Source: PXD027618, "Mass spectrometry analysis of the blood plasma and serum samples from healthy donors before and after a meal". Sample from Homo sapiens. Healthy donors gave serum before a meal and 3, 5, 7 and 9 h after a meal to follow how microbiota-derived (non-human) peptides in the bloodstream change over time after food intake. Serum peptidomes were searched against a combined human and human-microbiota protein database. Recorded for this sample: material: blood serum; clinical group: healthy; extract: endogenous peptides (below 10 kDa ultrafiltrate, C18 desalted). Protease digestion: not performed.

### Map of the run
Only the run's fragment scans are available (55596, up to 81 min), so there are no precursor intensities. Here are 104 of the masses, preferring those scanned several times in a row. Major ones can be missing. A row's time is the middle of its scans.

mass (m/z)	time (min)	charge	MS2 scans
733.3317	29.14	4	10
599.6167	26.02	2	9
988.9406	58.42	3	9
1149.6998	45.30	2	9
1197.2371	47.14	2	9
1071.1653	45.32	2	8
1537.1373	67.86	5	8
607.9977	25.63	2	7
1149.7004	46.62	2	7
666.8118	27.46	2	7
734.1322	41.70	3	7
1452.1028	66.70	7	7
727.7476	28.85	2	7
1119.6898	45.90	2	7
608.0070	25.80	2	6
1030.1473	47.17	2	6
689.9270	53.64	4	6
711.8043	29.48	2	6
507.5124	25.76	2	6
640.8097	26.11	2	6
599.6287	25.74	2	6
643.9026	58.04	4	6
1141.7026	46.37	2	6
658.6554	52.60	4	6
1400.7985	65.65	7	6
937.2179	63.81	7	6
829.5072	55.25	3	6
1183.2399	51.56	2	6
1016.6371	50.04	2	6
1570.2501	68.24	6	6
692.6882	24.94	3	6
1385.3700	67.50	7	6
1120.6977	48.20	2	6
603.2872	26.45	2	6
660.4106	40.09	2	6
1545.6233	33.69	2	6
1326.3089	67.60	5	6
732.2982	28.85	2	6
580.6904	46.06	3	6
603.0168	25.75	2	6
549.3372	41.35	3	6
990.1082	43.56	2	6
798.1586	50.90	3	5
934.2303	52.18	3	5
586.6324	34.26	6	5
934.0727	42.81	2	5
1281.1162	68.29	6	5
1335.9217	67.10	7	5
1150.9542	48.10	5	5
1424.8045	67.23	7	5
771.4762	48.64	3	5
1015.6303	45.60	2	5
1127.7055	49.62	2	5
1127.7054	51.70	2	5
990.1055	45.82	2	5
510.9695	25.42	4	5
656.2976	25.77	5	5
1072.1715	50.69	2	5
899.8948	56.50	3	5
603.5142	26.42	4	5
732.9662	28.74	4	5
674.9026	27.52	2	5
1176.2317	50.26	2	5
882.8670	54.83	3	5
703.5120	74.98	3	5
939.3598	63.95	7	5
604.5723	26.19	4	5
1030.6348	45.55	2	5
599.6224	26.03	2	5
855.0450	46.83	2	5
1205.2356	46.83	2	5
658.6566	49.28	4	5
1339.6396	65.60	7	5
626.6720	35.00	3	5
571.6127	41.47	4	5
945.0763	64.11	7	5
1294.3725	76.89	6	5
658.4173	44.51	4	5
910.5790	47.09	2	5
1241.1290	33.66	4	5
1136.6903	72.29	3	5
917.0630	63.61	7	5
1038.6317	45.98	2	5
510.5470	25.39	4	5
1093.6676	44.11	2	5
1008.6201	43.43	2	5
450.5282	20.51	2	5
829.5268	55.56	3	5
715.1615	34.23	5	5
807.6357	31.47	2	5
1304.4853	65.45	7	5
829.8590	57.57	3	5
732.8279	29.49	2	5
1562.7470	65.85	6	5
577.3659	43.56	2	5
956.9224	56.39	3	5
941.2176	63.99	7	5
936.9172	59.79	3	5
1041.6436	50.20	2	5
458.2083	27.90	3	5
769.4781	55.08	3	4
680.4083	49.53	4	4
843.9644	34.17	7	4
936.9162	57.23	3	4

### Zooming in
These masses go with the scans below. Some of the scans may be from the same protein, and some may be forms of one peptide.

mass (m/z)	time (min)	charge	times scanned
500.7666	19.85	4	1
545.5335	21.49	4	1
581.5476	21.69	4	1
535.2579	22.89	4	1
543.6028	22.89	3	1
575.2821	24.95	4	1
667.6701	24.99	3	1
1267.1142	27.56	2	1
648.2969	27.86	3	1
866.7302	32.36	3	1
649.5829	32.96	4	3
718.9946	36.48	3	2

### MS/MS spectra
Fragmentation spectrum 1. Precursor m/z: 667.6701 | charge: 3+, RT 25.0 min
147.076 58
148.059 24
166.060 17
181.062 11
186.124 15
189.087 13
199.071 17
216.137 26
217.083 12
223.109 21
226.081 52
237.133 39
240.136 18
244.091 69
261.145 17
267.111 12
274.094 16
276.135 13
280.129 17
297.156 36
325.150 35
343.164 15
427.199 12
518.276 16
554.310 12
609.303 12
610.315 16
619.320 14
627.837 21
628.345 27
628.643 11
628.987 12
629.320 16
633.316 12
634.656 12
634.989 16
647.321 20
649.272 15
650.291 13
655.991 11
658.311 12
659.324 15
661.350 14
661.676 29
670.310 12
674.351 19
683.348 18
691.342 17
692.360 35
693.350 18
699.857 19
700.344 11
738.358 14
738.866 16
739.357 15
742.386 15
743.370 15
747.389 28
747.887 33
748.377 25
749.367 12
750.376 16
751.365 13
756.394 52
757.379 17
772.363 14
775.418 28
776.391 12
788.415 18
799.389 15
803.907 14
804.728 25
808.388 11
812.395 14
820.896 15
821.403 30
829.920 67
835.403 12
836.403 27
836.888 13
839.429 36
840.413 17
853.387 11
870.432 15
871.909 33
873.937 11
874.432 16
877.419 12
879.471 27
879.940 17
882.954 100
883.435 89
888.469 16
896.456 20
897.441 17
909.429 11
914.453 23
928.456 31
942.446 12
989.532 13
Plausible peptides:
1. ENVFQEHQTLKEKELE	99%
Protein: Src substrate cortactin (CTTN, Q14247)
Assigned peaks: y1 at 148.06, y2 at 261.15, y4 at 518.28, y5 at 647.32, y6 at 775.42, y8 at 989.53, y10++ at 627.84, y11++ at 692.36, y12++ at 756.39, y13++ at 829.92, y14++ at 879.47, b2 at 244.09, b3 at 343.16, y5-H2O at 629.32, y10-NH3++ at 619.32, y11-H2O++ at 683.35, y12-H2O++ at 747.39, y12-NH3++ at 747.89, y13-NH3++ at 821.40, b2-H2O at 226.08, b3-H2O at 325.15, parent-H2O+++ at 661.68

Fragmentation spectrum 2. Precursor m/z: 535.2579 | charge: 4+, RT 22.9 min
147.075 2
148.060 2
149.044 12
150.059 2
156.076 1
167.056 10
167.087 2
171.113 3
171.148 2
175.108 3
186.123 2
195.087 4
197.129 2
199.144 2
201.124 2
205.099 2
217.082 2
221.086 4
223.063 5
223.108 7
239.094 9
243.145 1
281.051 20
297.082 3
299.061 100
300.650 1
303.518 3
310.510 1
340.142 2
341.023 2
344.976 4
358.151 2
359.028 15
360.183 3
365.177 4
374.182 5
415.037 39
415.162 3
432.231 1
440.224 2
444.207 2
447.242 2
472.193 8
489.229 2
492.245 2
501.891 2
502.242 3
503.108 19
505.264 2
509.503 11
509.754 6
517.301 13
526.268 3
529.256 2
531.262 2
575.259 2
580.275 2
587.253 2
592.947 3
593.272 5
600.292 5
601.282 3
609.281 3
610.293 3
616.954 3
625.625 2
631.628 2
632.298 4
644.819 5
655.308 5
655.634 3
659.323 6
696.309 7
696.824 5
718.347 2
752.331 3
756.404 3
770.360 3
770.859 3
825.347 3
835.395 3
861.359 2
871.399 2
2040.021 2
Plausible peptides:
1. HGYGGKFGVEQDRMDKSAVG	90%
Protein: Src substrate cortactin (CTTN, Q14247)
Assigned peaks: y2 at 175.11, y8++ at 432.23, b2 at 195.09, b3 at 358.15, b5 at 472.19, b6 at 600.29, b6++ at 300.65, b7++ at 374.18, b17+++ at 631.63, b18+++ at 655.31, y11-H2O++ at 609.28, b3-H2O at 340.14, b7-H2O++ at 365.18

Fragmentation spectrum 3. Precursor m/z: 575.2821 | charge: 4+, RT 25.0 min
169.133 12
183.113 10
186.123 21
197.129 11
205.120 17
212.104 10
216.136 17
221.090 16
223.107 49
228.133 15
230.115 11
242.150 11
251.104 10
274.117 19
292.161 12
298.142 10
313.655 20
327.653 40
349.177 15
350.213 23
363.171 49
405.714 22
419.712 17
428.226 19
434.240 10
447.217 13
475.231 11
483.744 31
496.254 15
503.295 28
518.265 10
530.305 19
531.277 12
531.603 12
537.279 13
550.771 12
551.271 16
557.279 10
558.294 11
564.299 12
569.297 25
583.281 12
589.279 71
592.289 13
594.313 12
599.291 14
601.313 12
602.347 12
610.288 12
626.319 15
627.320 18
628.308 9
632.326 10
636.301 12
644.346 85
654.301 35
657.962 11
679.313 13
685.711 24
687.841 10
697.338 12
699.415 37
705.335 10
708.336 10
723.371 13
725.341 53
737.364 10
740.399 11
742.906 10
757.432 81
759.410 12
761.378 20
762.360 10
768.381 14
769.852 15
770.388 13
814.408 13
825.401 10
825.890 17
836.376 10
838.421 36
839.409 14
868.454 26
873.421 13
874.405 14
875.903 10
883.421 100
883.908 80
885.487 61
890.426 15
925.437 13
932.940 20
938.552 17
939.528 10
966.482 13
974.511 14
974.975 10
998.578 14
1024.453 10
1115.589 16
Plausible peptides:
1. VQKDRMDKNASTFEDVTQVS	99%
Protein: Src substrate cortactin (CTTN, Q14247)
Assigned peaks: y2 at 205.12, y15++ at 836.38, b2 at 228.13, b7 at 873.42, b9++ at 558.29, b12++ at 687.84, b13++ at 761.38, b14++ at 825.89, b15++ at 883.42, b15+++ at 589.28, b16++ at 932.94, y14-NH3++ at 762.36, b6-H2O at 740.40, b11-H2O++ at 628.31, b15-H2O++ at 874.41, b17-NH3++ at 974.98

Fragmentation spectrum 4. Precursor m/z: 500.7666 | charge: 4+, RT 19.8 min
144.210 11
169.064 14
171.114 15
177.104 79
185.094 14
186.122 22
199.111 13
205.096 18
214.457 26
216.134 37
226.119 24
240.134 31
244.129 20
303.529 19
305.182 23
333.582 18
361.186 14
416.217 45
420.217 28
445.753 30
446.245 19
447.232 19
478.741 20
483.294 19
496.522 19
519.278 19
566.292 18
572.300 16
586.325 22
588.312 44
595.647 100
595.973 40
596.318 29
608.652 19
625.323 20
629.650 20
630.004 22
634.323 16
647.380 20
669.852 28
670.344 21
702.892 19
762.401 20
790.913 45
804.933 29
Plausible peptides:
1. SKGFGGKYGIDKDKVDKSA	99%
Protein: Src substrate cortactin (CTTN, Q14247)
Assigned peaks: y3 at 305.18, y5 at 519.28, y6 at 647.38, y7 at 762.40, y8++ at 445.75, y11++ at 588.31, y12++ at 669.85, y17+++ at 595.65, b2 at 216.13, b4 at 420.22, b15++ at 790.91, b17+++ at 608.65, b2-NH3 at 199.11

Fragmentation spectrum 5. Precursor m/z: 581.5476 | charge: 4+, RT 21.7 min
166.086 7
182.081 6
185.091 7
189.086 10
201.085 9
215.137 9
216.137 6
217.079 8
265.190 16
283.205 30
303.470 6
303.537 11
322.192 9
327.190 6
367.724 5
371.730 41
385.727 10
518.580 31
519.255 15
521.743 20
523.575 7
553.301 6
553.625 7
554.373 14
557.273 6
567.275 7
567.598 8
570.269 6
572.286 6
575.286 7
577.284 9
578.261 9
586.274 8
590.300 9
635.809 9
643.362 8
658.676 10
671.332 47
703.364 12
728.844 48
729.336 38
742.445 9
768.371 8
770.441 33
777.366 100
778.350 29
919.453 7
Plausible peptides:
1. SEVRKAVPDAVESRYSRTEGS	90%
Protein: Platelet endothelial cell adhesion molecule (PECAM1, P16284)
Assigned peaks: y9++ at 521.74, y10++ at 586.27, y11++ at 635.81, y12++ at 671.33, y13++ at 728.84, y14++ at 777.37, y14+++ at 518.58, y16+++ at 575.29, b2 at 217.08, b7 at 770.44, b7++ at 385.73, y14-H2O++ at 768.37, b6-H2O++ at 327.19, a2 at 189.09, parent-NH3++++ at 577.28

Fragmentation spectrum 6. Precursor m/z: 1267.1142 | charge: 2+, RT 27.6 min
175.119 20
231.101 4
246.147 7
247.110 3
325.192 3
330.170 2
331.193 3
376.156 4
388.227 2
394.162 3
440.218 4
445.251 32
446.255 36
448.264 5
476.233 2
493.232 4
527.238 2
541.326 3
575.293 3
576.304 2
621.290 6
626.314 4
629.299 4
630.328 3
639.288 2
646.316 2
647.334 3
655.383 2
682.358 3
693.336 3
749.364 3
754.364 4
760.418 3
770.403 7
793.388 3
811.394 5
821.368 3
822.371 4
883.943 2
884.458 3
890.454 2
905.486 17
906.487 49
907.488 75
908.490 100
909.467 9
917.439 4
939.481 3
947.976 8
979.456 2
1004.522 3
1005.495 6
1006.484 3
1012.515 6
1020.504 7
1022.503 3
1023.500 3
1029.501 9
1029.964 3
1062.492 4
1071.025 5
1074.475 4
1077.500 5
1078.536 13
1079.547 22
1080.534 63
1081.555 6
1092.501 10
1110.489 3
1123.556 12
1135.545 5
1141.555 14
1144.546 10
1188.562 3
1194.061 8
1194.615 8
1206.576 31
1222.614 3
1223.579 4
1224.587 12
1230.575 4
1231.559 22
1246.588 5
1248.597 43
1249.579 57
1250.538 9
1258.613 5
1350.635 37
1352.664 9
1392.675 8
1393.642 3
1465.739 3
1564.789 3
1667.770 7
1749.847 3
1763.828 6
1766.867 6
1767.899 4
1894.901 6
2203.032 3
Plausible peptides:
1. AMKPINDNKEPLNSDVQYTEVQ	90%
Protein: Platelet endothelial cell adhesion molecule (PECAM1, P16284)
Assigned peaks: y2 at 246.15, y4 at 476.23, y5 at 639.29, y12 at 1392.68, y15 at 1763.83, y19 at 2203.03, b5 at 541.33, b9 at 1012.52, b10 at 1141.56, b13 at 1465.74, b15 at 1667.77, b16 at 1766.87, b16++ at 883.94, b17 at 1894.90, b17++ at 947.98, b18++ at 1029.50, b20++ at 1144.55, b21++ at 1194.06, y5-H2O at 621.29, y21-H2O++ at 1222.61, b10-H2O at 1123.56, b16-NH3 at 1749.85, b18-H2O++ at 1020.50, b19-H2O++ at 1071.03, b20-H2O++ at 1135.55, parent-NH3++ at 1258.61

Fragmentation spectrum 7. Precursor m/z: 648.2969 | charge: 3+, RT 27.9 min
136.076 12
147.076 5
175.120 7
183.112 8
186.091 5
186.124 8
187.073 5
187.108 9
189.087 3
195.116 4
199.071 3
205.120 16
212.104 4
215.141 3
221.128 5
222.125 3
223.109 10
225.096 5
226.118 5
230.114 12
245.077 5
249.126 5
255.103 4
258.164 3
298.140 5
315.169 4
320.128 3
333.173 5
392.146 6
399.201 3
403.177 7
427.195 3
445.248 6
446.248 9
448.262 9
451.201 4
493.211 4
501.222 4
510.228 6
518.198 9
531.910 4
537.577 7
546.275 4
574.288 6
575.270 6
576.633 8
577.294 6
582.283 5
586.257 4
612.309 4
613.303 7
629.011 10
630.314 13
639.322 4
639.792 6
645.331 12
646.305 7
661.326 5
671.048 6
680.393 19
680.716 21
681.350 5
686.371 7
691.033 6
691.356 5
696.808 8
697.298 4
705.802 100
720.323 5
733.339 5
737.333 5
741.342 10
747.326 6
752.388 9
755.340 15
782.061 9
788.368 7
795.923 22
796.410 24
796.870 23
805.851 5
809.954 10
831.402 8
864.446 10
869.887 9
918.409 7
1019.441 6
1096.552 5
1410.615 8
Compared with scan 3, this peptide measures about 355.23 Da lighter. Shared peaks include scan 3's y2. Moved by the same mass, divided by the ion's charge: scan 3's b7 to 518.20 (b4 here), b12++ to 510.23 (b9++ here), b15++ to 705.80 (b12++ here), b16++ to 755.34 (b13++ here).
Plausible peptides:
1. DRMDKNASTFEDVTQVS	99%
Protein: Src substrate cortactin (CTTN, Q14247)
Assigned peaks: y2 at 205.12, y3 at 333.17, b3 at 403.18, b4 at 518.20, b5 at 646.31, b8 at 918.41, b9 at 1019.44, b9++ at 510.23, b12 at 1410.62, b12++ at 705.80, b13++ at 755.34, b14++ at 805.85, b15++ at 869.89, y2-H2O at 187.11, y3-H2O at 315.17, y6-H2O at 630.31, b8-NH3++ at 451.20, b9-H2O++ at 501.22, b12-H2O++ at 696.81, b12-NH3++ at 697.30, int. FED at 392.15

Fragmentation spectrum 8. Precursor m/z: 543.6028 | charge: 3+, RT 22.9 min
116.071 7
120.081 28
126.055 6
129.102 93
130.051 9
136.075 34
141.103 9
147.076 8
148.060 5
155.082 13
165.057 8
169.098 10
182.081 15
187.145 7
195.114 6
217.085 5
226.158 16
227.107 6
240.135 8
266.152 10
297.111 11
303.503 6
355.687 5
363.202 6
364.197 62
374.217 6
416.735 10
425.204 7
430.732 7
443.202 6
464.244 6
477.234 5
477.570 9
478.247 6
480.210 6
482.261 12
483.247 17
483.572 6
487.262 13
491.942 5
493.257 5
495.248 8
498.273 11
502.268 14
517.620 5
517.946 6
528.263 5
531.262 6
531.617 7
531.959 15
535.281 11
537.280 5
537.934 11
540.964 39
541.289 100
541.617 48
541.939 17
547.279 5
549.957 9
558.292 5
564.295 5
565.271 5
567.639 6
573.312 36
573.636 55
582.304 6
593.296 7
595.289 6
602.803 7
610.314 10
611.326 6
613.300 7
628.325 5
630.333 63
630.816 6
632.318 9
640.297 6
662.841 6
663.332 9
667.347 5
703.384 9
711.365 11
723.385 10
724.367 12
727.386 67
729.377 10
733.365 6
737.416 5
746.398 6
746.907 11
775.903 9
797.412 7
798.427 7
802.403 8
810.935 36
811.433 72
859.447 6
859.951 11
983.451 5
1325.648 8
Plausible peptides:
1. [Gln->pyro-Glu]-QEKLQLHESQKDY	90%
Protein: Src substrate cortactin (CTTN, Q14247)
Assigned peaks: y1 at 182.08, y2 at 297.11, y3 at 425.20, y5 at 640.30, y10++ at 630.82, b4 at 482.26, b5 at 610.31, b7++ at 430.73, b8++ at 495.25, b10++ at 602.80, b12++ at 724.37, y9-H2O++ at 565.27, b4-H2O at 464.24, b5-NH3 at 593.30, parent-NH3+++ at 537.93, Y immonium at 136.08

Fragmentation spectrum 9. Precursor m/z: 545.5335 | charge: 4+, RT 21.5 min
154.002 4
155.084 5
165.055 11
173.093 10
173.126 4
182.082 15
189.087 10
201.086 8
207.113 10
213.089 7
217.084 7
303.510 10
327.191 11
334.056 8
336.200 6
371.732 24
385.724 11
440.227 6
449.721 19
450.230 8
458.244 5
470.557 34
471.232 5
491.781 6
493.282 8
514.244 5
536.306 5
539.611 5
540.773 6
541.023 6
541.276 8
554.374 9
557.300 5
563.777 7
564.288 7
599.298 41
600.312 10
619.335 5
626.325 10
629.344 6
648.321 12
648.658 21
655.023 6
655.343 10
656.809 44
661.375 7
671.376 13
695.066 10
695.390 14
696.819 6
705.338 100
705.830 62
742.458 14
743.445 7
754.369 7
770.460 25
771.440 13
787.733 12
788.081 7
Compared with scan 5, this peptide measures about 144.06 Da lighter. Recurring here: scan 5's b2 and b7++. Moved by the same mass, divided by the ion's charge: that scan's y9++ to 449.72 (y7++ here), y10++ to 514.24 (y8++ here), y11++ to 563.78 (y9++ here), y12++ to 599.30 (y10++ here), y13++ to 656.81 (y11++ here).
Plausible peptides:
1. SEVRKAVPDAVESRYSRTE	90%
Protein: Platelet endothelial cell adhesion molecule (PECAM1, P16284)
Assigned peaks: y7++ at 449.72, y8++ at 514.24, y9++ at 563.78, y10++ at 599.30, y11++ at 656.81, y12++ at 705.34, y12+++ at 470.56, y17+++ at 655.02, b2 at 217.08, b6 at 671.38, b6++ at 336.20, b7 at 770.46, b7++ at 385.72, y12-NH3++ at 696.82, b6-H2O++ at 327.19, a2 at 189.09, a7 at 742.46, parent-H2O++++ at 541.02, parent-NH3++++ at 541.28, int. PD at 213.09

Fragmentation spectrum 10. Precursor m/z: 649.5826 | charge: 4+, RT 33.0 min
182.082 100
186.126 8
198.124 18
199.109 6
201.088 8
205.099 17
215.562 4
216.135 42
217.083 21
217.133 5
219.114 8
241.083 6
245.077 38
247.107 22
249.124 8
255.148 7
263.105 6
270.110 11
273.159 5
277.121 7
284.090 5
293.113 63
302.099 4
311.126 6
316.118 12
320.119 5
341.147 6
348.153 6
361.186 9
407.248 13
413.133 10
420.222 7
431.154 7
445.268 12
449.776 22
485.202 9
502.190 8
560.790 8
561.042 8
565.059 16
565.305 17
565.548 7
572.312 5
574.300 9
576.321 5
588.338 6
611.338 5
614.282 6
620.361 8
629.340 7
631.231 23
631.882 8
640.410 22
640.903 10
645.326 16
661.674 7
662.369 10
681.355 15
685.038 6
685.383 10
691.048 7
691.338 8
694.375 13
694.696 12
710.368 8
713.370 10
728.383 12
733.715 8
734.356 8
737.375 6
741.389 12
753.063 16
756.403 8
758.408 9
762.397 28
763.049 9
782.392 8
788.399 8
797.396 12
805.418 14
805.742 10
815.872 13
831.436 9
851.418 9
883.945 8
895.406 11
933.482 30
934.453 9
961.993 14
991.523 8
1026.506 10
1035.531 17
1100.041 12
Plausible peptides:
1. SKGFGGKYGIDKDKVDKSAVGFEY	90%
Protein: Src substrate cortactin (CTTN, Q14247)
Assigned peaks: y1 at 182.08, y2 at 311.13, y5 at 614.28, y17+++ at 645.33, b2 at 216.14, b3 at 273.16, b4 at 420.22, b7 at 662.37, b14++ at 741.39, b19++ at 991.52, b20+++ at 694.38, b21+++ at 713.37, b22+++ at 762.40, b23+++ at 805.42, y2-H2O at 293.11, b2-H2O at 198.12, b2-NH3 at 199.11, b3-H2O at 255.15

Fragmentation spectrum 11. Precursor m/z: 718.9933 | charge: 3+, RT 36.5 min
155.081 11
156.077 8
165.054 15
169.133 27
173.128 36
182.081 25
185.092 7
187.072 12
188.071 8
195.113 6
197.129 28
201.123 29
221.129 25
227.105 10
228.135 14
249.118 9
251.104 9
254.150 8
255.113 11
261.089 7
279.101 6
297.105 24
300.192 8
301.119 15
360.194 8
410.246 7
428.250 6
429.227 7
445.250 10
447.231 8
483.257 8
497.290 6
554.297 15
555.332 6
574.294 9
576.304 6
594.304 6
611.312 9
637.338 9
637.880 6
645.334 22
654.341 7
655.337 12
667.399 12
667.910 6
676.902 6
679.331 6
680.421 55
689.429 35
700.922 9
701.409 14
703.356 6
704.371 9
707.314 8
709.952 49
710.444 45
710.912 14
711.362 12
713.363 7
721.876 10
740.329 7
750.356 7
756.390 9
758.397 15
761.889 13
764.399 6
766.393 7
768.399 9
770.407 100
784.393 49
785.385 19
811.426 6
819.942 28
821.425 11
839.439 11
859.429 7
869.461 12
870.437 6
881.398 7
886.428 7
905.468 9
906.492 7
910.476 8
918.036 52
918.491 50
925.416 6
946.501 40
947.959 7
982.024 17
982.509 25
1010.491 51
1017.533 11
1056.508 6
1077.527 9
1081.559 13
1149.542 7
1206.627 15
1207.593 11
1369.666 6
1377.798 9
Plausible peptides:
1. RGPVSGTEPEPVYSMEAADY	90%
Protein: Src substrate cortactin (CTTN, Q14247)
Assigned peaks: y1 at 182.08, y2 at 297.11, b4 at 410.25, b5 at 497.29, b6 at 554.30, b8 at 784.39, b10 at 1010.49, b12 at 1206.63, b13 at 1369.67, y2-H2O at 279.10, b7-H2O at 637.34, b8-H2O at 766.39, b15-H2O++ at 785.39

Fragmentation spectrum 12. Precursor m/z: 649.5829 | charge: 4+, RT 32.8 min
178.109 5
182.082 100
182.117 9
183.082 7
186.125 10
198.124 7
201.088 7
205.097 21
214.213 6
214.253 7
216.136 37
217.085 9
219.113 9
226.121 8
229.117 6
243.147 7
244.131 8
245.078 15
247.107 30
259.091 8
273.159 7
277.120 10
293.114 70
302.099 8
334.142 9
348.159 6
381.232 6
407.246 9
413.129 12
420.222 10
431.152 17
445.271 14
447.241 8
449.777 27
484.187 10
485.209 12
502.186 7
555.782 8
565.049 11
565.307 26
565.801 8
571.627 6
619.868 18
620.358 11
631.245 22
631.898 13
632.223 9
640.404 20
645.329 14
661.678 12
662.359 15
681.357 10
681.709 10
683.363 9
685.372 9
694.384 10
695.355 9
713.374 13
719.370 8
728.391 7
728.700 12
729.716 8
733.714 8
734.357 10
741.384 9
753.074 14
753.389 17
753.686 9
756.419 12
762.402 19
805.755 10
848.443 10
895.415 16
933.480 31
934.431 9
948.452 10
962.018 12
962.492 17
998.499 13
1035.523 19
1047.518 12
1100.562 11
Same precursor as scan 10 and at about the same time. Recurring here: that scan's b4, b7, b14++, b20+++, b21+++, b22+++, y1 and y17+++.
Plausible peptides:
1. SKGFGGKYGIDKDKVDKSAVGFEY	90%
Protein: Src substrate cortactin (CTTN, Q14247)
Assigned peaks: y1 at 182.08, y17+++ at 645.33, b2 at 216.14, b3 at 273.16, b4 at 420.22, b7 at 662.36, b11++ at 555.78, b14++ at 741.38, b16++ at 848.44, b20+++ at 694.38, b21+++ at 713.37, b22+++ at 762.40, y2-H2O at 293.11, b2-H2O at 198.12, int. GGK at 243.15, int. GFE at 334.14

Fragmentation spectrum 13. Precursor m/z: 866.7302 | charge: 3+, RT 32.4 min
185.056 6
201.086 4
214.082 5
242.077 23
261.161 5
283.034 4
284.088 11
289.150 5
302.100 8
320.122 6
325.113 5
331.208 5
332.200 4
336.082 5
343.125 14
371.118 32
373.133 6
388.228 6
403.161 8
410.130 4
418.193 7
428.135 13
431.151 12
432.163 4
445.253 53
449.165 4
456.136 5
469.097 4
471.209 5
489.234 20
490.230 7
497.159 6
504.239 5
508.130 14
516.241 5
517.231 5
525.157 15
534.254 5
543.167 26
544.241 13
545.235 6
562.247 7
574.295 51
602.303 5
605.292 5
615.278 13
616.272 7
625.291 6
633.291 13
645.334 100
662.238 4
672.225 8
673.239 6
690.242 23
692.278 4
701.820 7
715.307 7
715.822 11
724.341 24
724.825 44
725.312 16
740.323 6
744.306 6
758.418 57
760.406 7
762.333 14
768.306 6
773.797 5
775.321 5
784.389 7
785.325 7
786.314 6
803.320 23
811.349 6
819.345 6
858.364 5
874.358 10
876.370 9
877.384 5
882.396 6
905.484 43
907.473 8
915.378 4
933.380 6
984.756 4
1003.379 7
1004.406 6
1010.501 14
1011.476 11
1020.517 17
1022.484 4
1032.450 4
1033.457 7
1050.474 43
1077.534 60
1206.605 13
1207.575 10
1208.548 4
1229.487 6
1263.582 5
Compared with scan 11, the neutral mass is about 443.21 Da heavier. The peaks in common include scan 11's b8, b10 and b12. Shifted by that mass: scan 11's y1 to 625.29 (y5 here), y2 to 740.32 (y6 here).
Plausible peptides:
1. RGPVSGTEPEPVYSMEAADYREAS	90%
Protein: Src substrate cortactin (CTTN, Q14247)
Assigned peaks: y5 at 625.29, y6 at 740.32, y7 at 811.35, y8 at 882.40, y11 at 1229.49, b8 at 784.39, b10 at 1010.50, b12 at 1206.61

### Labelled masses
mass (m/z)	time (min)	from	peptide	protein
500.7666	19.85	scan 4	SKGFGGKYGIDKDKVDKSA	CTTN
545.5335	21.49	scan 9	SEVRKAVPDAVESRYSRTE	PECAM1
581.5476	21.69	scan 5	SEVRKAVPDAVESRYSRTEGS	PECAM1
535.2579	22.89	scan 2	HGYGGKFGVEQDRMDKSAVG	CTTN
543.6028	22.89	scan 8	[Gln->pyro-Glu]-QEKLQLHESQKDY	CTTN
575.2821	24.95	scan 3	VQKDRMDKNASTFEDVTQVS	CTTN
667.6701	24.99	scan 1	ENVFQEHQTLKEKELE	CTTN
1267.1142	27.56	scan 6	AMKPINDNKEPLNSDVQYTEVQ	PECAM1
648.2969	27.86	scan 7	DRMDKNASTFEDVTQVS	CTTN
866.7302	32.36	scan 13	RGPVSGTEPEPVYSMEAADYREAS	CTTN
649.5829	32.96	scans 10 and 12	SKGFGGKYGIDKDKVDKSAVGFEY	CTTN
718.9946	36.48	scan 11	RGPVSGTEPEPVYSMEAADY	CTTN

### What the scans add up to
- Scans 1, 2, 3, 4, 7, 8, 10, 11, 12 and 13: 9 peptides of Src substrate cortactin (CTTN, Q14247). These scans cover residues 60-75, 82-101, 192-215, 253-265, 312-331 and 434-457 of its 550 residues.
- Scans 5, 6 and 9: 3 peptides of Platelet endothelial cell adhesion molecule (PECAM1, P16284). These scans cover residues 673-694 and 714-734 of its 738 residues.